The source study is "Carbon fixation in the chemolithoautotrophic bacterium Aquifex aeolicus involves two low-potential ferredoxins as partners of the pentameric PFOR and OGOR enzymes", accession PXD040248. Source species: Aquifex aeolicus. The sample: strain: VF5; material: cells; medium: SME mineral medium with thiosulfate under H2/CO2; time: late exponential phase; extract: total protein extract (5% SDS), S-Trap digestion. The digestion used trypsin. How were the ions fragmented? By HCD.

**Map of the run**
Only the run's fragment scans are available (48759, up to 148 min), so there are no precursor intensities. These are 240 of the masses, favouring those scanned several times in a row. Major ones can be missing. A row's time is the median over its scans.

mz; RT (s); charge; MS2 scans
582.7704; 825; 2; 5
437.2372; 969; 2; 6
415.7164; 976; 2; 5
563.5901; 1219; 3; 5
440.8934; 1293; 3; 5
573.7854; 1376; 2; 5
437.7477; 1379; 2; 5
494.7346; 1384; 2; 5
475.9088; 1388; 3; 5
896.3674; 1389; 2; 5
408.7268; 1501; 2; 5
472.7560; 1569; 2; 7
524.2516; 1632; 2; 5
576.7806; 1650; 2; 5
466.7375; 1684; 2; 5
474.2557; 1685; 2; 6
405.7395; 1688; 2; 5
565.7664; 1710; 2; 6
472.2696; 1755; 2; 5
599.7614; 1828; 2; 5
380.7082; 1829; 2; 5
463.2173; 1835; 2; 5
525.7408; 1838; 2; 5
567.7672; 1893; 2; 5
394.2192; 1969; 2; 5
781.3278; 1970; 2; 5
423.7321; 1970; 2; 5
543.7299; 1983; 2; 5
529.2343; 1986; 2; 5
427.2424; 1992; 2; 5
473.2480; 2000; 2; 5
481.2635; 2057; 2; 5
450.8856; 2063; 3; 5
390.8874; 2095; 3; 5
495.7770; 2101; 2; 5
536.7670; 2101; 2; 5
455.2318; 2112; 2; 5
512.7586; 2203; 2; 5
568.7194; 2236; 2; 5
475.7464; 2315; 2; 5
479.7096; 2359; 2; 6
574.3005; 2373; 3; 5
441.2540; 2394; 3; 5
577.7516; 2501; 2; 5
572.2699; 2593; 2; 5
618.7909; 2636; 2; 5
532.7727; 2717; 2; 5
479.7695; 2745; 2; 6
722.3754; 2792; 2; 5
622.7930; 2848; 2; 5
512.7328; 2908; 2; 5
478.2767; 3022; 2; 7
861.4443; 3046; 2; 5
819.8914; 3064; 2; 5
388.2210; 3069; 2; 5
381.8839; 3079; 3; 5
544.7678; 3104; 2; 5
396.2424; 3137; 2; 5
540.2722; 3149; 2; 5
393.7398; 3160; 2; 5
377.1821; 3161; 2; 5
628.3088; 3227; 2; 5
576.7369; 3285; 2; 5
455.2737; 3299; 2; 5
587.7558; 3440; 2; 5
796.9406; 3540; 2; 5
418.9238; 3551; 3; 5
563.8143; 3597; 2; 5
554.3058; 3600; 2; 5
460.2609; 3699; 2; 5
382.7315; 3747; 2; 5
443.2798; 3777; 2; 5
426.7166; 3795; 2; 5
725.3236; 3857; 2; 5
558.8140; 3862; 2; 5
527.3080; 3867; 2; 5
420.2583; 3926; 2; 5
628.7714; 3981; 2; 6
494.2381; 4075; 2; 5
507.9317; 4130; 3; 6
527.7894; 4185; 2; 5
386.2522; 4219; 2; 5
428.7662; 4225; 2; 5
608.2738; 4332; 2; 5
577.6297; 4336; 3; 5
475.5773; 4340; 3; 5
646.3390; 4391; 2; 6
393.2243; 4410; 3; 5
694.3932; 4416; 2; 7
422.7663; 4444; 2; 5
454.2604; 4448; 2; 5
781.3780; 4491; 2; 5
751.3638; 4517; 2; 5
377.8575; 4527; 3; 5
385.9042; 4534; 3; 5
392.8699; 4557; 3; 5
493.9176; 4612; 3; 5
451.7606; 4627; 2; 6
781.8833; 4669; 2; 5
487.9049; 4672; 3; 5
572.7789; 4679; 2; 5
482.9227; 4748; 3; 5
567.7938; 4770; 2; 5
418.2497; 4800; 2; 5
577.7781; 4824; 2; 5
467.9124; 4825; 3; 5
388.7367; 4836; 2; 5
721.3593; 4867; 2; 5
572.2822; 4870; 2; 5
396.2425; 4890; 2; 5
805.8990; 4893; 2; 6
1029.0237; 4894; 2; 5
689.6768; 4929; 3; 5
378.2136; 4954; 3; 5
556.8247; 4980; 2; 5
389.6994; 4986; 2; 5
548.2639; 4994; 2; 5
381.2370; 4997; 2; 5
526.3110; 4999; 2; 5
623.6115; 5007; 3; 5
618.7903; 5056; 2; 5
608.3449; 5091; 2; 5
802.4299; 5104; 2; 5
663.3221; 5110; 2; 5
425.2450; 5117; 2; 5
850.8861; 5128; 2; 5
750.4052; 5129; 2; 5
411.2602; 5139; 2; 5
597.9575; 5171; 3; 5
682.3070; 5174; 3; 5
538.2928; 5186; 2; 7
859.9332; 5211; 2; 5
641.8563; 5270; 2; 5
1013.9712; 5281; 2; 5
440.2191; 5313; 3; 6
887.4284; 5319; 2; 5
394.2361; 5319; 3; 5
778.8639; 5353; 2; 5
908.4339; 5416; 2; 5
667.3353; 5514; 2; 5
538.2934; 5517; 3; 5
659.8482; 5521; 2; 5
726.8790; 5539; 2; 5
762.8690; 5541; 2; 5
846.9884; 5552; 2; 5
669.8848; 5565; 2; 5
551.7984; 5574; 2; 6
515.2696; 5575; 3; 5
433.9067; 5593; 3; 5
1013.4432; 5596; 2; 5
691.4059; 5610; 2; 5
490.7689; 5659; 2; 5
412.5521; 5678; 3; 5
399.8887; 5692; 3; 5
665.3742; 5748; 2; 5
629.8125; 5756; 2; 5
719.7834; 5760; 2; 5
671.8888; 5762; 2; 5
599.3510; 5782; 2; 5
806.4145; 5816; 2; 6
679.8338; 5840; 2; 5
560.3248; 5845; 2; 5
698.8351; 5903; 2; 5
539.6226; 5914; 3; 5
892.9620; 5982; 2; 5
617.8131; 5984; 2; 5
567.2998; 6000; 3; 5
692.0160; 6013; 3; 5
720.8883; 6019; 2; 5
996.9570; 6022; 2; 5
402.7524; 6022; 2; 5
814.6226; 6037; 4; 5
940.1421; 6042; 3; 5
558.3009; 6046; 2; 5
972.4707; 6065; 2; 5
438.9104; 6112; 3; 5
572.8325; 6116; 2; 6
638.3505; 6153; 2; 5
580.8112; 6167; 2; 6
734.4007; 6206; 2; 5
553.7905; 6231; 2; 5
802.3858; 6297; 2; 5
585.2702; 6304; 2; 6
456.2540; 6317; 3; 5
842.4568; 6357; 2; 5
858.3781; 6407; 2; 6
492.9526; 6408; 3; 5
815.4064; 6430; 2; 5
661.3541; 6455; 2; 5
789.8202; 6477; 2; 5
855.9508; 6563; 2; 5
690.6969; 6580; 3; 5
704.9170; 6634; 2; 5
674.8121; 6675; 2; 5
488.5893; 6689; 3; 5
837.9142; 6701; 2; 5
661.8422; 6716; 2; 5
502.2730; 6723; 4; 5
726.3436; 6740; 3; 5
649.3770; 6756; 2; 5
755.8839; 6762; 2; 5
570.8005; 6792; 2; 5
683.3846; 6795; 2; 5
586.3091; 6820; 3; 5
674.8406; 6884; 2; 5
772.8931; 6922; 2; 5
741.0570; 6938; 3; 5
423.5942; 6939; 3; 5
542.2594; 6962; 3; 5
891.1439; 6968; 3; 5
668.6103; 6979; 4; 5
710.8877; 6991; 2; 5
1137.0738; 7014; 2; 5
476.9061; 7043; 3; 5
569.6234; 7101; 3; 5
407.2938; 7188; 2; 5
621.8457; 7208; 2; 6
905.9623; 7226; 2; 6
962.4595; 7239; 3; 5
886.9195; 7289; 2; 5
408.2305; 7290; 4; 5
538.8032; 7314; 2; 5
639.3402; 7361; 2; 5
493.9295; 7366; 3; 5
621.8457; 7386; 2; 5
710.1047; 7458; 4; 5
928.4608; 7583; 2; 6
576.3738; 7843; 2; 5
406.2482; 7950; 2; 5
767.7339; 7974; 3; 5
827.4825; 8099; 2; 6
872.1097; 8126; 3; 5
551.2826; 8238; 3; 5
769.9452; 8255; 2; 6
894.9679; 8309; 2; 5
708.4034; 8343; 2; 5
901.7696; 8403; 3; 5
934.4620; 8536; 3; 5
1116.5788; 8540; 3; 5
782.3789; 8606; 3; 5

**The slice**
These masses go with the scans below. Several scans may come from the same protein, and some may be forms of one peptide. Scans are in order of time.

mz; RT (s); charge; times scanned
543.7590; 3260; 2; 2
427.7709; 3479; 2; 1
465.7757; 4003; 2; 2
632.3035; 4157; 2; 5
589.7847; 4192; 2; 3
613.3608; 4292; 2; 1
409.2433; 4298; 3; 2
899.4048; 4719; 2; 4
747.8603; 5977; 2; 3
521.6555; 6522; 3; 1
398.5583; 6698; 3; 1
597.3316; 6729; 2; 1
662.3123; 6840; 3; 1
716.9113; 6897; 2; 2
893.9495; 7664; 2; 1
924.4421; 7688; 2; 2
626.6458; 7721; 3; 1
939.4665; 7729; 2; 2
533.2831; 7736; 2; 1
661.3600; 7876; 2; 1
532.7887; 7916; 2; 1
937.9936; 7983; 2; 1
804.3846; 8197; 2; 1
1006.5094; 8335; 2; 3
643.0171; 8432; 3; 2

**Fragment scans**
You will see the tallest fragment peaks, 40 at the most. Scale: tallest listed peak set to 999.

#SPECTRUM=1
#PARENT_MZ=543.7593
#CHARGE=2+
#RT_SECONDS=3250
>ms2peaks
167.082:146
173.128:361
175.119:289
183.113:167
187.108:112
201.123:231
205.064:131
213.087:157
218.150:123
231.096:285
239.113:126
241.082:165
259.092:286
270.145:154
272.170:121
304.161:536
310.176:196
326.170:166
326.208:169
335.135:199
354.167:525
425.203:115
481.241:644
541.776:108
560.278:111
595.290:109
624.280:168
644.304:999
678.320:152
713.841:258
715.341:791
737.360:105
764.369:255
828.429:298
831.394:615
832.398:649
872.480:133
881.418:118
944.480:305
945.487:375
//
Peptide call: EELAYGNYK
Probability correct: 99%
Source protein: Gfo/Idh/MocA-like oxidoreductase N-terminal domain-containing protein (aq_440, O66751)
Ion assignments:
a2	231.096
b2-H2O	241.082
b2	259.092
y2	310.176
int. YGN	335.135
b3-H2O	354.167
b4-H2O	425.203
y4	481.241
y5	644.304
y6	715.341
y7	828.429

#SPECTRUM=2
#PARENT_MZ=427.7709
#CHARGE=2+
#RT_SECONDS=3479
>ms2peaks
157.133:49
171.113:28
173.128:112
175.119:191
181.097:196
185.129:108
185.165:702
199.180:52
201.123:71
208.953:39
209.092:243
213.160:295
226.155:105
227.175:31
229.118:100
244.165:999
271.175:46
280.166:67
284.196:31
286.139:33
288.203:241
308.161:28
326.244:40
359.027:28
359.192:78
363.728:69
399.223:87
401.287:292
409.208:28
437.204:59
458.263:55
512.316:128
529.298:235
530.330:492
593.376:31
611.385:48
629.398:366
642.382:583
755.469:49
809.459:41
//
Peptide call: VIIAVDPK
Probability correct: 99%
Source protein: Gfo/Idh/MocA-like oxidoreductase N-terminal domain-containing protein (aq_440, O66751)
Ion assignments:
int. IA-CO	157.133
int. AV	171.113
int. IA	185.129
a2	185.165
int. II-CO	199.180
b2	213.160
y2-H2O	226.155
int. II	227.175
y2	244.165
int. IAV	284.196
int. AVD	286.139
b3	326.244
y3	359.192
int. IAVD	399.223
y4	458.263
y5	529.298
y6	642.382
y7	755.469

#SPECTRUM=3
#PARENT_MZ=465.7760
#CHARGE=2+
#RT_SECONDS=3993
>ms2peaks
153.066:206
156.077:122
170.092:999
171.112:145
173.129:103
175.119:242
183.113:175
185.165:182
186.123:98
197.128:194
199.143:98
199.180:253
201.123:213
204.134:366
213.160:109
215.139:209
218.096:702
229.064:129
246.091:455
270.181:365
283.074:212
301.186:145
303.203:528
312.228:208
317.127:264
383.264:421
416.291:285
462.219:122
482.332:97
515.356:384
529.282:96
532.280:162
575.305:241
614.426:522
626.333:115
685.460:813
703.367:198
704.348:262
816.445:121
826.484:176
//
Peptide call: NMAVVIVGK
Probability correct: 99%
Source protein: Processing protease (mpp, O67308)
Ion assignments:
int. AV	171.112
int. VI-CO	185.165
y2-H2O	186.123
int. VV	199.143
y2	204.134
int. VI	213.160
a2	218.096
b2-NH3	229.064
b2	246.091
int. AVV	270.181
y3	303.203
int. VVI	312.228
b3	317.127
int. AVVI	383.264
y4	416.291
y5	515.356
y6	614.426
y7	685.460

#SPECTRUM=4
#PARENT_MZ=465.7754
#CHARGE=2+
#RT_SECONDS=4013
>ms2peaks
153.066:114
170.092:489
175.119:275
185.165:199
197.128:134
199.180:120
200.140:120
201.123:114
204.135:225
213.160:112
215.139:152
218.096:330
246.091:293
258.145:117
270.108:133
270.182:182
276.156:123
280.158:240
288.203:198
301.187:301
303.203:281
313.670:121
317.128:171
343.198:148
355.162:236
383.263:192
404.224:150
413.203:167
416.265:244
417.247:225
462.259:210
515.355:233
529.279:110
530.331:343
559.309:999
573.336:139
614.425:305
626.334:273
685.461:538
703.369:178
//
The same precursor as scan 3 and at about the same time. Recurring here: scan 3's b2, b3, y2, y3, y5, y6 and y7.
Peptide call: NMAVVIVGK
Probability correct: 99%
Source protein: Processing protease (mpp, O67308)
Ion assignments:
y2	204.135
a2	218.096
b2	246.091
int. AVV	270.182
y3	303.203
b3	317.128
int. AVVI	383.263
y5	515.355
y6	614.425
y7	685.461

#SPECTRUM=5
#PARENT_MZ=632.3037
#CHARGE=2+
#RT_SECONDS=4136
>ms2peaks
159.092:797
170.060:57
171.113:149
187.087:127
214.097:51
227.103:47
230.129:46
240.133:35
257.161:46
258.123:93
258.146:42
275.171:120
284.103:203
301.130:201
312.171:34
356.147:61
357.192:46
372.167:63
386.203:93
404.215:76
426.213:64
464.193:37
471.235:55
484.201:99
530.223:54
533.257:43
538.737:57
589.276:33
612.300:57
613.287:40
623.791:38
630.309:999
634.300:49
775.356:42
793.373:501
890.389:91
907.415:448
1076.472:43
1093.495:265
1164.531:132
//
Peptide call: VAWNYPEEQK
Probability correct: 99%
Source protein: Gfo/Idh/MocA-like oxidoreductase N-terminal domain-containing protein (aq_440, O66751)
Ion assignments:
Imm-W	159.092
b2	171.113
int. PE	227.103
int. AW-CO	230.129
y2-H2O	257.161
int. AW	258.123
y2-NH3	258.146
y2	275.171
int. WN	301.130
int. PEE	356.147
b3	357.192
int. AWN	372.167
y3-H2O	386.203
y3	404.215
int. WNY	464.193
b4	471.235
int. PEEQ	484.201
y4	533.257
y8-NH3(2+)	538.737
y5-H2O	612.300
y5-NH3	613.287
prec-NH3(2+)	623.791
y5	630.309
b5	634.300
y6-H2O	775.356
y6	793.373
y7-NH3	890.389
y7	907.415
y8-NH3	1076.472
y8	1093.495
y9	1164.531

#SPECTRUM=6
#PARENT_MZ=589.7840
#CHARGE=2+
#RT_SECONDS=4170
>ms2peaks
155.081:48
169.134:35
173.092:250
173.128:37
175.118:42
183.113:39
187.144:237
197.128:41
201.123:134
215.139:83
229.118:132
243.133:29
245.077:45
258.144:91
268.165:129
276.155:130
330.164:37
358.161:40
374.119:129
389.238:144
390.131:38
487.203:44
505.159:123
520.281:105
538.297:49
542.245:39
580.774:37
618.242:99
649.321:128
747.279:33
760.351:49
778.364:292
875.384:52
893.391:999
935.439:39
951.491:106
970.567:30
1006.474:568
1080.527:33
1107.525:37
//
Peptide call: ATLDEEMIEK
Probability correct: 99%
Source protein: Processing protease (mpp, O67308)
Ion assignments:
b2-H2O	155.081
b2	173.092
int. TL-CO	187.144
int. TL-H2O	197.128
int. LD-CO	201.123
int. TL	215.139
int. LD	229.118
int. IE	243.133
int. DE	245.077
y2-H2O	258.144
b3-H2O	268.165
y2	276.155
int. TLD	330.164
int. LDE	358.161
int. DEE	374.119
y3	389.238
int. EEM	390.131
int. LDEE	487.203
int. DEEM	505.159
y4	520.281
prec-H2O(2+)	580.774
y5	649.321
y6-H2O	760.351
y6	778.364
y7-H2O	875.384
y7	893.391
y8	1006.474
y9	1107.525

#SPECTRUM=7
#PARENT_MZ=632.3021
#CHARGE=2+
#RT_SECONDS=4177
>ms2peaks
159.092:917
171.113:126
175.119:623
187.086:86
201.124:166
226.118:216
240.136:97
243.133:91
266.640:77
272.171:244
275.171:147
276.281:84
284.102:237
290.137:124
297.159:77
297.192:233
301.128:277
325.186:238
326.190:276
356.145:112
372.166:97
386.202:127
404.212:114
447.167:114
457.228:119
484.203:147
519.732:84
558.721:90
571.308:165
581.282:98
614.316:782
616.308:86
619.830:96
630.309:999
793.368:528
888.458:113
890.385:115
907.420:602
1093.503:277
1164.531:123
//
Same precursor as scan 5. Recurring here: that scan's b2, y2, y3, y5, y6, y7, y8 and y9.
Peptide call: VAWNYPEEQK
Probability correct: 99%
Source protein: Gfo/Idh/MocA-like oxidoreductase N-terminal domain-containing protein (aq_440, O66751)
Ion assignments:
Imm-W	159.092
b2	171.113
y2	275.171
int. WN	301.128
int. PEE	356.145
int. AWN	372.166
y3-H2O	386.202
y3	404.212
int. PEEQ	484.203
y5	630.309
y6	793.368
y7-NH3	890.385
y7	907.420
y8	1093.503
y9	1164.531

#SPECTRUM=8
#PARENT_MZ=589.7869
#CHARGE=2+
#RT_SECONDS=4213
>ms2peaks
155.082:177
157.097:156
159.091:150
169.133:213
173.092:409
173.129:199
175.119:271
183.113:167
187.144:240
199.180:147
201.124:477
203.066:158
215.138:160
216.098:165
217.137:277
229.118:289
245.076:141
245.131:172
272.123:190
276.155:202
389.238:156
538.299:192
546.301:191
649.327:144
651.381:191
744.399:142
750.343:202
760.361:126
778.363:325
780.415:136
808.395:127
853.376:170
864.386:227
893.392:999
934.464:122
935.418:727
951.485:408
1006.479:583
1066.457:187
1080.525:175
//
The same precursor as scan 6. The peaks in common include that scan's b2, y2, y3, y5, y6, y7 and y8.
Peptide call: ATLDEEMIEK
Probability correct: 99%
Source protein: Processing protease (mpp, O67308)
Ion assignments:
b2-H2O	155.082
b2	173.092
y2	276.155
y3	389.238
y5	649.327
y6-H2O	760.361
y6	778.363
y7	893.392
y8	1006.479

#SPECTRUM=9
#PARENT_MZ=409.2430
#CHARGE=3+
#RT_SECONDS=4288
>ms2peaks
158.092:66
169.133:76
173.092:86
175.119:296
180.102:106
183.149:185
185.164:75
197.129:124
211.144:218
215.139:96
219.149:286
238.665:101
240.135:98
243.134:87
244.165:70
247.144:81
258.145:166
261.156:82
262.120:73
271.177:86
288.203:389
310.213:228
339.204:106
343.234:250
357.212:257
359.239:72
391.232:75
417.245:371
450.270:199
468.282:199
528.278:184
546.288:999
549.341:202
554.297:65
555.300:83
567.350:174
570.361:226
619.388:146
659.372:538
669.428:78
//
Peptide call: EKPIVIEELR
Probability correct: 99%
Source protein: Processing protease (mpp, O67308)
Ion assignments:
y1-NH3	158.092
y1	175.119
int. PI-CO	183.149
int. PI	211.144
int. IE-CO	215.139
b2-H2O	240.135
int. IE	243.134
b2	258.145
y2-NH3	271.177
y2	288.203
int. PIV	310.213
y3	417.245
b4-H2O	450.270
b4	468.282
y4-H2O	528.278
y4	546.288
b5-H2O	549.341
b5	567.350
y5	659.372

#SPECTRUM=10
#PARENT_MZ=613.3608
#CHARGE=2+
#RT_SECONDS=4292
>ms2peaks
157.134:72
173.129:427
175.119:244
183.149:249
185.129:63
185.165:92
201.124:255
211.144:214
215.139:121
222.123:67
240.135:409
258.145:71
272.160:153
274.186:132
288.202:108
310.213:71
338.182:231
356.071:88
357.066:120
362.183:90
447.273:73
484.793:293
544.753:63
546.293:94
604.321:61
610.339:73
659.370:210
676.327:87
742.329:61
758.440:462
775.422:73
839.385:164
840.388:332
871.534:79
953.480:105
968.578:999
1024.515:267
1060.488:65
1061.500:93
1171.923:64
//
Same neutral mass as scan 9, in a different charge state and at about the same time. Shared peaks include scan 9's b2, y1, y2, y4 and y5.
Peptide call: EKPIVIEELR
Probability correct: 99%
Source protein: Processing protease (mpp, O67308)
Ion assignments:
y1	175.119
int. PI-CO	183.149
int. PI	211.144
b2-H2O	240.135
b2	258.145
y2	288.202
int. PIV	310.213
y8(2+)	484.793
y4	546.293
y5	659.370
y6	758.440
y8	968.578

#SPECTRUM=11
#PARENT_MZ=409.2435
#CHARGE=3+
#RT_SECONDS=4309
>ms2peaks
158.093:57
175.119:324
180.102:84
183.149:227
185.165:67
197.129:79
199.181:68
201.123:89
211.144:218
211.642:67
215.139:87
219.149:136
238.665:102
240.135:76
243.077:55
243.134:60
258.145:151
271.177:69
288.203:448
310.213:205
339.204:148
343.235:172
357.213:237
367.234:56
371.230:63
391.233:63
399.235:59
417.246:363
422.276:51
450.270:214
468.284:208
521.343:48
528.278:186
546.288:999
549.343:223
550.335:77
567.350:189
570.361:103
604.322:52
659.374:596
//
The same precursor as scan 9 and at about the same time. Shared peaks include that scan's b2, b4, b5, y1, y2, y3, y4 and y5.
Peptide call: EKPIVIEELR
Probability correct: 99%
Source protein: Processing protease (mpp, O67308)
Ion assignments:
y1-NH3	158.093
y1	175.119
int. PI-CO	183.149
int. PI	211.144
int. IE-CO	215.139
b2-H2O	240.135
int. IE	243.134
b2	258.145
y2-NH3	271.177
y2	288.203
int. PIV	310.213
y3-H2O	399.235
y3	417.246
b4-H2O	450.270
b4	468.284
y4-H2O	528.278
y4	546.288
b5-H2O	549.343
b5	567.350
y5	659.374

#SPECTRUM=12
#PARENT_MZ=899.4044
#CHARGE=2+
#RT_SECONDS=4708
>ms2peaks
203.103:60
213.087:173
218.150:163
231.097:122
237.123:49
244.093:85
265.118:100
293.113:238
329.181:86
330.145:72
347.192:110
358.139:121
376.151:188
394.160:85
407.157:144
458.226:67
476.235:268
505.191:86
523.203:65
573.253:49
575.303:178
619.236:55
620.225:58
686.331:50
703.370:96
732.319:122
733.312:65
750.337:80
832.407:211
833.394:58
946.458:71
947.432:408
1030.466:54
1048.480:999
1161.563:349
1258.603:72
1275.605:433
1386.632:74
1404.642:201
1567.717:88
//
Peptide call: ETYENLTDEQVEEAK
Probability correct: 99%
Source protein: Processing protease (mpp, O67308)
Ion assignments:
a2	203.103
b2-H2O	213.087
y2	218.150
b2	231.097
int. TY-CO	237.123
int. EN	244.093
int. TY	265.118
int. YE	293.113
y3-H2O	329.181
y3	347.192
b3-H2O	376.151
b3	394.160
int. YEN	407.157
y4-H2O	458.226
y4	476.235
b4-H2O	505.191
b4	523.203
y5	575.303
b5-H2O	619.236
b5-NH3	620.225
y6-NH3	686.331
b6-H2O	732.319
b6	750.337
y7	832.407
y8	947.432
y9-H2O	1030.466
y9	1048.480
y10	1161.563
y11	1275.605
y12-H2O	1386.632
y12	1404.642
y13	1567.717

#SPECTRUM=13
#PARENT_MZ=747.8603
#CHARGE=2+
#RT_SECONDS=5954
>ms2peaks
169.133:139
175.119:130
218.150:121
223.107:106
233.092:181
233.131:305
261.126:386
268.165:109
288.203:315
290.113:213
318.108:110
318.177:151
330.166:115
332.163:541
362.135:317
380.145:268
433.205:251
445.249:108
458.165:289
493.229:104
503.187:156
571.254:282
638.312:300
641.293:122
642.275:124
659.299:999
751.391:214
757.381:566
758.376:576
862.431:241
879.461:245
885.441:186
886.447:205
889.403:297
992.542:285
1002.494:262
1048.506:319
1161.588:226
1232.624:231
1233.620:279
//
Peptide call: YSEILMVPEDGNK
Probability correct: 99%
Source protein: Processing protease (mpp, O67308)
Ion assignments:
a2	223.107
b2-H2O	233.092
y3	318.177
int. SEI	330.166
b3-H2O	362.135
b3	380.145
y4	433.205
b4	493.229
y6-H2O	641.293
y6-NH3	642.275
y6	659.299
y7	758.376
y8	889.403
y9	1002.494
Probable second peptide in the scan: M(ox)IALYQPEAGDLR, 2+, precursor 746.88. Ions: y1 175.119, b2 261.126, y2 288.203, b3 332.163, b4 445.249, y7 757.381, y8 885.441, y9 1048.506, y10 1161.588, y11 1232.624

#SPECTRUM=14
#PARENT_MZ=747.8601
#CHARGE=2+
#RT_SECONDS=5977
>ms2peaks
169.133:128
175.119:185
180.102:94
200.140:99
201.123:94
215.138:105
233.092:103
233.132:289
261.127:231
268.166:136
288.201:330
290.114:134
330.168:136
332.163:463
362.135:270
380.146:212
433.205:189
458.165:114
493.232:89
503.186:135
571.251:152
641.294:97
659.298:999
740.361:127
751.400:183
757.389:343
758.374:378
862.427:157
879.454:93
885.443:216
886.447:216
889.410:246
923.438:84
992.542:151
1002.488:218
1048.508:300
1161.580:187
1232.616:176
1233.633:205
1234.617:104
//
Same precursor as scan 13 and at about the same time. The peaks in common include that scan's b3, b4, y4, y6, y7, y8 and y9.
Peptide call: YSEILMVPEDGNK
Probability correct: 99%
Source protein: Processing protease (mpp, O67308)
Ion assignments:
b2-H2O	233.092
int. SEI	330.168
b3-H2O	362.135
b3	380.146
y4	433.205
b4	493.232
y6-H2O	641.294
y6	659.298
y7-H2O	740.361
y7	758.374
y8	889.410
y9	1002.488

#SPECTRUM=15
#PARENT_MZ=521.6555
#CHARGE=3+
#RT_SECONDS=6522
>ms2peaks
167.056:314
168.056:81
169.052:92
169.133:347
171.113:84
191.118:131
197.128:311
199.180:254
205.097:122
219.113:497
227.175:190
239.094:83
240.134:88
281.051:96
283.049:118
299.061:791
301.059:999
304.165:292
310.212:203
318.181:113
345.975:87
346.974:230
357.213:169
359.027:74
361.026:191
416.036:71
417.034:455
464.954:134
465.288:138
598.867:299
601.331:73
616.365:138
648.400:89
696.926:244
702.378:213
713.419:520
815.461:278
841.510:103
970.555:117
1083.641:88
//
Peptide call: GIPVLLEKPPALTSK
Probability correct: 99%
Source protein: Gfo/Idh/MocA-like oxidoreductase N-terminal domain-containing protein (aq_440, O66751)
Ion assignments:
b2	171.113
int. IPV	310.212
y7(2+)	357.213
y13(3+)	464.954
y13(3+)+i	465.288
y11(2+)	598.867
y6	616.365
y12(2+)	648.400
y13(2+)	696.926
y7	713.419
y8	841.510
y9	970.555
y10	1083.641

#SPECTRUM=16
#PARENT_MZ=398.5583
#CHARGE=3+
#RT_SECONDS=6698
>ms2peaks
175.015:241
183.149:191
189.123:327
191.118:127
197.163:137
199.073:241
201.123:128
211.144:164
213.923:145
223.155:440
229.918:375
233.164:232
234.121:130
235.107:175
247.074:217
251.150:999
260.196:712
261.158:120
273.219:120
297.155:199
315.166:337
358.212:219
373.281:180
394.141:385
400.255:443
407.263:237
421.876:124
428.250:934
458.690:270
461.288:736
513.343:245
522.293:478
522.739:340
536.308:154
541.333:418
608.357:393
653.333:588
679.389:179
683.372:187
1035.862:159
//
Peptide call: KGEILMDFIK
Probability correct: 99%
Source protein: Gfo/Idh/MocA-like oxidoreductase N-terminal domain-containing protein (aq_440, O66751)
Ion assignments:
y2	260.196
b3-H2O	297.155
b3	315.166
int. MDF	394.141
a4	400.255
y3	407.263
b4	428.250
y4	522.293
b5	541.333
y5	653.333

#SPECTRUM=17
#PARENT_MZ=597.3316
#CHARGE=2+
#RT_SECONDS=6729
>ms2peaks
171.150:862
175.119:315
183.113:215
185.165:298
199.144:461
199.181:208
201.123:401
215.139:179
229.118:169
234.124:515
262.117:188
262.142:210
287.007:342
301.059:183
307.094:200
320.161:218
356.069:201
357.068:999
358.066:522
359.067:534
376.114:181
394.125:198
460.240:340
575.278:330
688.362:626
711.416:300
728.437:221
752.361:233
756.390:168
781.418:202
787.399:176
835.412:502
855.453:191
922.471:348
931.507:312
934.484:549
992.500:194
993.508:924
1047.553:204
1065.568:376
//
Peptide call: KGEILMDFIK
Probability correct: 90%
Source protein: Gfo/Idh/MocA-like oxidoreductase N-terminal domain-containing protein (aq_440, O66751)
Ion assignments:
b7	787.399
b8	934.484
b9	1047.553
y9	1065.568

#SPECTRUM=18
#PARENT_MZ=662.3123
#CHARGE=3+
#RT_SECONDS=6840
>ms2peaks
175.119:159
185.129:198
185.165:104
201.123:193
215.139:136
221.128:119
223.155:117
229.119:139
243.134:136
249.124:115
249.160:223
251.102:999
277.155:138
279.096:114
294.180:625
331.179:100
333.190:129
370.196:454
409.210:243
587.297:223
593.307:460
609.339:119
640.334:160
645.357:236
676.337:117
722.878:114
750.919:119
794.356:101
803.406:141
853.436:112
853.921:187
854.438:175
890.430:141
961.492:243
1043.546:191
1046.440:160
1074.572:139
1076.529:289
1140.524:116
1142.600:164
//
Peptide call: DYTYYHVEIAHPYWK
Probability correct: 99%
Source protein: Processing protease (mpp, O67308)
Ion assignments:
a2	251.102
b2	279.096
y2	333.190
y4	593.307
y10(2+)	640.334
y12(2+)	803.406
y13(2+)	853.921
y8	1043.546
y9	1142.600

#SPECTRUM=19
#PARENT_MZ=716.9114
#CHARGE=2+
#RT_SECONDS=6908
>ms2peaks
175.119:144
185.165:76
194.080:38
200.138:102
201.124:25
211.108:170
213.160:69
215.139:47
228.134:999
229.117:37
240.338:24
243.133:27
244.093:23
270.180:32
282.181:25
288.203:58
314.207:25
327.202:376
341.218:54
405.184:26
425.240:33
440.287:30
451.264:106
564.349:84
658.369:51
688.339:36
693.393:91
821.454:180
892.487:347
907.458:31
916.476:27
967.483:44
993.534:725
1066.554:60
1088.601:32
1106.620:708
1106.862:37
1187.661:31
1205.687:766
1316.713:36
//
Peptide call: VQVLTAQELYIR
Probability correct: 99%
Source protein: Processing protease (mpp, O67308)
Ion assignments:
y1	175.119
int. VL-CO	185.165
a2	200.138
b2-NH3	211.108
int. VL	213.160
int. LT	215.139
b2	228.134
int. EL	243.133
y2	288.203
int. VLT	314.207
b3	327.202
int. QVL	341.218
b4	440.287
y3	451.264
y4	564.349
y11-H2O(2+)	658.369
y5	693.393
y6	821.454
y7	892.487
y8	993.534
y9-H2O	1088.601
y9	1106.620
y10	1205.687
y11-NH3	1316.713

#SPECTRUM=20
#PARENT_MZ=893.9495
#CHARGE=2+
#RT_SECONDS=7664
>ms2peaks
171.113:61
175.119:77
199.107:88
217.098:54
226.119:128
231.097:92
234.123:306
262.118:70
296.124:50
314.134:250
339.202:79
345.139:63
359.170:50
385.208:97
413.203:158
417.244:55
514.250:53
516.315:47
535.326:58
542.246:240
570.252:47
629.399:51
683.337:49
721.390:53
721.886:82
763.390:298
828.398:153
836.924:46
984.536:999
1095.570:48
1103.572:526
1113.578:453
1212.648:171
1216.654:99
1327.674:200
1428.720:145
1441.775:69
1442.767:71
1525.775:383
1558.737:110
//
Peptide call: NFPTDVEPEEIVIER
Probability correct: 99%
Source protein: Gfo/Idh/MocA-like oxidoreductase N-terminal domain-containing protein (aq_440, O66751)
Ion assignments:
int. PT-CO	171.113
y1	175.119
int. PT	199.107
a2	234.123
b2	262.118
int. PTD-H2O	296.124
int. PTD	314.134
b3	359.170
int. PTDV	413.203
y3	417.244
y4	516.315
int. PTDVE	542.246
y5	629.399
y13(2+)	763.390
y14(2+)	836.924
y8	984.536
y9-H2O	1095.570
y9	1113.578
y10	1212.648
y11	1327.674
y12	1428.720
y13	1525.775
Probable second peptide in the scan: TENPQLPNELDFQLK, 2+, precursor 893.46. Ions: b2 231.097, b3 345.139, y4 535.326, b5 570.252, b6 683.337, y9 1103.572, y10 1216.654, y12 1441.775

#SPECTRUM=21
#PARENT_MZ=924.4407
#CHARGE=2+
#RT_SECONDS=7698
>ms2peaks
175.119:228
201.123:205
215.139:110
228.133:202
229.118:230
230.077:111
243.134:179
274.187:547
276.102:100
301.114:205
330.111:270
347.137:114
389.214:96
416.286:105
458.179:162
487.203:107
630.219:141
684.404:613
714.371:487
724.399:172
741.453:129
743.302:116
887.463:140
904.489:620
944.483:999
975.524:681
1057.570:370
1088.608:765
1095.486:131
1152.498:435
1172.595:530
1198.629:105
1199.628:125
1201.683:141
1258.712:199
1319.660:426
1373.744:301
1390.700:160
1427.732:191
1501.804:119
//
Peptide call: VENDAFDIGYSYTVVR
Probability correct: 99%
Source protein: Processing protease (mpp, O67308)
Ion assignments:
y1	175.119
a2	201.123
b2	229.118
y2	274.187
int. NDA	301.114
y6	724.399
y7	887.463
y8	944.483
y9	1057.570
y10	1172.595
y11	1319.660
y12	1390.700

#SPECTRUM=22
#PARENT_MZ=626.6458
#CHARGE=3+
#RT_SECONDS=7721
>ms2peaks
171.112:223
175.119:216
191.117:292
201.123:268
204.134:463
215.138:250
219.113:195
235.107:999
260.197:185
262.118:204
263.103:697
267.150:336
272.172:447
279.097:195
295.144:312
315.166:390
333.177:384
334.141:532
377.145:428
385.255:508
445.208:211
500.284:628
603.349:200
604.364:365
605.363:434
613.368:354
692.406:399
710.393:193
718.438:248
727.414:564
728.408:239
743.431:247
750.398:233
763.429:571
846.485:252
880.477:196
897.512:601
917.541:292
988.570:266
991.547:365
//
Peptide call: GAYDSGTESIGLNIDIPR
Probability correct: 90%
Source protein: Cytokinin riboside 5'-monophosphate phosphoribohydrolase (aq_1884, O67726)
Ion assignments:
y1	175.119
y2	272.172
y3	385.255
y4	500.284
y5	613.368
y6	727.414
y8	897.512

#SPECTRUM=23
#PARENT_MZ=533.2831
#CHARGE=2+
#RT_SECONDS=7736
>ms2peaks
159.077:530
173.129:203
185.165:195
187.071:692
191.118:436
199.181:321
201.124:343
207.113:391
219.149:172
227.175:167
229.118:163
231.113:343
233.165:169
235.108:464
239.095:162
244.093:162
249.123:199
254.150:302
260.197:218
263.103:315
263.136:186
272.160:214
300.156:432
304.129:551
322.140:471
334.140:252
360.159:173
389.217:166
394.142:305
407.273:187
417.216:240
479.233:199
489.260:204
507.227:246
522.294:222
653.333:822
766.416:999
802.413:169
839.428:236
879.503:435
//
Against scan 16, the neutral mass is about 128.10 Da lighter. The peaks in common include scan 16's y2, y4 and y5. Shifted by that mass: that scan's b4 to 300.156 (b3 here).
Peptide call: GEILMDFIK
Probability correct: 90%
Source protein: Gfo/Idh/MocA-like oxidoreductase N-terminal domain-containing protein (aq_440, O66751)
Ion assignments:
a2	159.077
b2	187.071
y2	260.197
a3	272.160
b3	300.156
int. LMD	360.159
int. MDF	394.142
int. LMDF	507.227
y4	522.294
y5	653.333
y6	766.416
y7	879.503

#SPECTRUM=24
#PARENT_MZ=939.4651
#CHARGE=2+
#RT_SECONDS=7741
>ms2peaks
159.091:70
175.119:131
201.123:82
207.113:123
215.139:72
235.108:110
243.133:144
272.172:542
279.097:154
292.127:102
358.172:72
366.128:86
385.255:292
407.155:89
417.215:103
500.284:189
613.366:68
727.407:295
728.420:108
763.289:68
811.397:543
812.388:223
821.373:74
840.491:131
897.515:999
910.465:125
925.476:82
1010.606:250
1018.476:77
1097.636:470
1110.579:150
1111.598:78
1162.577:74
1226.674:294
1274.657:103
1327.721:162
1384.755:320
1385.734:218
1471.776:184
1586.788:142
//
The same neutral mass as scan 22, in a different charge state and at about the same time. Shared peaks include that scan's y1, y2, y3, y4, y5, y6 and y8.
Peptide call: GAYDSGTESIGLNIDIPR
Probability correct: 99%
Source protein: Cytokinin riboside 5'-monophosphate phosphoribohydrolase (aq_1884, O67726)
Ion assignments:
y1	175.119
int. SI	201.123
int. AY-CO	207.113
int. AY	235.108
y2	272.172
int. YD	279.097
b3	292.127
int. YDS	366.128
y3	385.255
b4	407.155
y4	500.284
y5	613.366
y6	727.407
b8-H2O	763.289
y7	840.491
y8	897.515
y9	1010.606
y10	1097.636
y11	1226.674
y12	1327.721
y13	1384.755
y14	1471.776
y15	1586.788

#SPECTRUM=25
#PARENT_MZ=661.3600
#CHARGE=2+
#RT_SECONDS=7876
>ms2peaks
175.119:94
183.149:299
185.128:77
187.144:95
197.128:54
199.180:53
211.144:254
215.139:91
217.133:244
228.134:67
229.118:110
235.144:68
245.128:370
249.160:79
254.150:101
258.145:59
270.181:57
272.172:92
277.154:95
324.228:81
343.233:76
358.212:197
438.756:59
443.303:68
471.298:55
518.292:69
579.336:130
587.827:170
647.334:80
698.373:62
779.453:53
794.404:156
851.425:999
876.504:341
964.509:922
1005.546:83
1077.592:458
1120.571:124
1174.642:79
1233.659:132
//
Peptide call: FPIIGFEETIR
Probability correct: 99%
Source protein: Processing protease (mpp, O67308)
Ion assignments:
y1	175.119
int. PI-CO	183.149
int. TI-CO	187.144
int. TI-H2O	197.128
int. PI	211.144
int. TI	215.139
a2	217.133
b2	245.128
int. PII	324.228
b3	358.212
a4	443.303
b4	471.298
y4	518.292
y10(2+)	587.827
y5	647.334
y6	794.404
y7	851.425
y8	964.509
y9	1077.592
y10	1174.642

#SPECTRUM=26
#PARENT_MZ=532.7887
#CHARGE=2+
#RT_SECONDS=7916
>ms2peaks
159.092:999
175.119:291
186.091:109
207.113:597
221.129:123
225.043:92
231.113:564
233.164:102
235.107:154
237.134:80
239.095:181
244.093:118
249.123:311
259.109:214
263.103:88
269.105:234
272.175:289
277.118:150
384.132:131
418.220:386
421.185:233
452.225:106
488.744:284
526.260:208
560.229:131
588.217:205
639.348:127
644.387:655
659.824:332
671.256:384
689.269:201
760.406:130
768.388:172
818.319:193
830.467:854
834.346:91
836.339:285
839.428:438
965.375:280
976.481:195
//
Peptide call: AYWIIGWR
Probability correct: 95%
Source protein: Processing protease (mpp, O67308)
Ion assignments:
Imm-W	159.092
y1	175.119
a2	207.113
b2	235.107
y3	418.220
b3	421.185
y5	644.387
y6	830.467

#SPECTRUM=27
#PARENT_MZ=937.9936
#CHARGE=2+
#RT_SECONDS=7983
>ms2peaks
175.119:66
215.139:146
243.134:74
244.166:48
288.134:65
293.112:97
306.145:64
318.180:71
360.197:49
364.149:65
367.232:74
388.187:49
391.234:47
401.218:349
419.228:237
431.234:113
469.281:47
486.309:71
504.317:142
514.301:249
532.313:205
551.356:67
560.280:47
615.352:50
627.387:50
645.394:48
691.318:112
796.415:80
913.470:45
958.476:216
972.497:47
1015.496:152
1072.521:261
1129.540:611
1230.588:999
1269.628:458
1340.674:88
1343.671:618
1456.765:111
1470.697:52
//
Peptide call: LGFTIITGGGPGIMEAANR
Probability correct: 99%
Source protein: Cytokinin riboside 5'-monophosphate phosphoribohydrolase (aq_1884, O67726)
Ion assignments:
y1	175.119
int. TI	215.139
int. GFT-H2O	288.134
int. GFT	306.145
b3	318.180
y3	360.197
a4	391.234
b4-H2O	401.218
b4	419.228
y4	431.234
a5	504.317
b5-H2O	514.301
b5	532.313
y5	560.280
b6-H2O	627.387
b6	645.394
y6	691.318
y9	958.476
y10	1015.496
y11	1072.521
y12	1129.540
y13	1230.588
y14	1343.671
y15	1456.765

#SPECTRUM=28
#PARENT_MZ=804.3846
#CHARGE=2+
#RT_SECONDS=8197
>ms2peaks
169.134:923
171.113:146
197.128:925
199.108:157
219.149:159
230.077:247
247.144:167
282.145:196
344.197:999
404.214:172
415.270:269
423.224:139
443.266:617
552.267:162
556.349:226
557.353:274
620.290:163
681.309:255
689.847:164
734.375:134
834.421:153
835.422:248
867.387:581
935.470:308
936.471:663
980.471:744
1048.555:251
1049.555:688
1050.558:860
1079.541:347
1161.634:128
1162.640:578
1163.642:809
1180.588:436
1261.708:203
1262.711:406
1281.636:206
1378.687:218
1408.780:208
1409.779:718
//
Peptide call: DNPTTVLWEEFEK
Probability correct: 99%
Source protein: Processing protease (mpp, O67308)
Ion assignments:
b2	230.077
y3	423.224
y4	552.267
y5	681.309
y11(2+)	689.847
y6	867.387
y7	980.471
y8	1079.541
y9	1180.588
y10	1281.636
y11	1378.687

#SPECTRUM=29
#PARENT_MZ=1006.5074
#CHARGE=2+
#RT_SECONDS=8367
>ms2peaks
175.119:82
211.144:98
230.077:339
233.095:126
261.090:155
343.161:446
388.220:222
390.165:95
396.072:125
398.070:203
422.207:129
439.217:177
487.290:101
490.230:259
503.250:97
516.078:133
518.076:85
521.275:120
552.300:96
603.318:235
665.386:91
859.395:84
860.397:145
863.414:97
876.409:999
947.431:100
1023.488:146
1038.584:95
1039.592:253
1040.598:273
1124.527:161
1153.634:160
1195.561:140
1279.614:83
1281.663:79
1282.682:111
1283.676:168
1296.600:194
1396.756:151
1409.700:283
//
Peptide call: DNIFIITATFPPENYEK
Probability correct: 99%
Source protein: Processing protease (mpp, O67308)
Ion assignments:
b2	230.077
b3	343.161
y3	439.217
b4	490.230
b5	603.318
y7	876.409
y8	1023.488
y9	1124.527
y10	1195.561
y11	1296.600
y12	1409.700

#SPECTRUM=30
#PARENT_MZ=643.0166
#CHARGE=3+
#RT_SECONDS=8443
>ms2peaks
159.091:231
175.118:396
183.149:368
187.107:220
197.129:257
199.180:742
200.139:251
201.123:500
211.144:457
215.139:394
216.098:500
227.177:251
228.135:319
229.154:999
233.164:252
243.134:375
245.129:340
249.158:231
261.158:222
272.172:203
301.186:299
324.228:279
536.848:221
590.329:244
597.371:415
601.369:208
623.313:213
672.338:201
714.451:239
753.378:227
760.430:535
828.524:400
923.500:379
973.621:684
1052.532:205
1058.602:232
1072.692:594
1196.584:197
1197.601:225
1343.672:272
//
Peptide call: FPLILFGSEYYSHLLK
Probability correct: 90%
Source protein: Cytokinin riboside 5'-monophosphate phosphoribohydrolase (aq_1884, O67726)
Ion assignments:
b2	245.129
y5	597.371
y11(2+)	672.338
y6	760.430
y7	923.500
y8	1052.532
y10	1196.584
y11	1343.672

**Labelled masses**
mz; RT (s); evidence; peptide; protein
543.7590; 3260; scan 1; EELAYGNYK; Gfo/Idh/MocA-like oxidoreductase N-terminal domain-containing protein (O66751)
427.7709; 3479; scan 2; VIIAVDPK; Gfo/Idh/MocA-like oxidoreductase N-terminal domain-containing protein (O66751)
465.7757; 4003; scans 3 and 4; NMAVVIVGK; mpp
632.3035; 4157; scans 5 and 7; VAWNYPEEQK; Gfo/Idh/MocA-like oxidoreductase N-terminal domain-containing protein (O66751)
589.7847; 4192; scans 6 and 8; ATLDEEMIEK; mpp
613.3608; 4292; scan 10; EKPIVIEELR; mpp
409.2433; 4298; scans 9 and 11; EKPIVIEELR; mpp
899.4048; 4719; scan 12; ETYENLTDEQVEEAK; mpp
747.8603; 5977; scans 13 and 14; YSEILMVPEDGNK; mpp
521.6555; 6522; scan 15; GIPVLLEKPPALTSK; Gfo/Idh/MocA-like oxidoreductase N-terminal domain-containing protein (O66751)
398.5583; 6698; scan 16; KGEILMDFIK; Gfo/Idh/MocA-like oxidoreductase N-terminal domain-containing protein (O66751)
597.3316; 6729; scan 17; KGEILMDFIK; Gfo/Idh/MocA-like oxidoreductase N-terminal domain-containing protein (O66751)
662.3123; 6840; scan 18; DYTYYHVEIAHPYWK; mpp
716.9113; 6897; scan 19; VQVLTAQELYIR; mpp
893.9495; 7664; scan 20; NFPTDVEPEEIVIER; Gfo/Idh/MocA-like oxidoreductase N-terminal domain-containing protein (O66751)
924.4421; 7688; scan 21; VENDAFDIGYSYTVVR; mpp
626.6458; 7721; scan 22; GAYDSGTESIGLNIDIPR; Cytokinin riboside 5'-monophosphate phosphoribohydrolase (O67726)
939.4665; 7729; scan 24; GAYDSGTESIGLNIDIPR; Cytokinin riboside 5'-monophosphate phosphoribohydrolase (O67726)
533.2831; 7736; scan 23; GEILMDFIK; Gfo/Idh/MocA-like oxidoreductase N-terminal domain-containing protein (O66751)
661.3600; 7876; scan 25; FPIIGFEETIR; mpp
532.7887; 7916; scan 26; AYWIIGWR; mpp
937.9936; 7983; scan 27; LGFTIITGGGPGIMEAANR; Cytokinin riboside 5'-monophosphate phosphoribohydrolase (O67726)
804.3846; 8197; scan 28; DNPTTVLWEEFEK; mpp
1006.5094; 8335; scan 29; DNIFIITATFPPENYEK; mpp
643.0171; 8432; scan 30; FPLILFGSEYYSHLLK; Cytokinin riboside 5'-monophosphate phosphoribohydrolase (O67726)

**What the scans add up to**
- Scans 1, 2, 5, 7, 15, 16, 17, 20 and 23: 7 peptides of Gfo/Idh/MocA-like oxidoreductase N-terminal domain-containing protein (aq_440, O66751). These scans cover residues 58-65, 78-92, 117-131, 187-196 and 205-223 of its 264 residues.
- Scans 3, 4, 6, 8, 9, 10, 11, 12, 13, 14, 18, 19, 21, 25, 26, 28 and 29: 12 peptides of Processing protease (mpp, O67308). These scans cover residues 13-24, 101-115, 128-147, 151-163, 173-183, 202-210, 259-266, 316-332, 343-357, 371-386 and 419-431 of its 433 residues.
- Scans 22, 24, 27 and 30: 3 peptides of Cytokinin riboside 5'-monophosphate phosphoribohydrolase (aq_1884, O67726). These scans cover residues 71-107 and 166-181 of its 250 residues.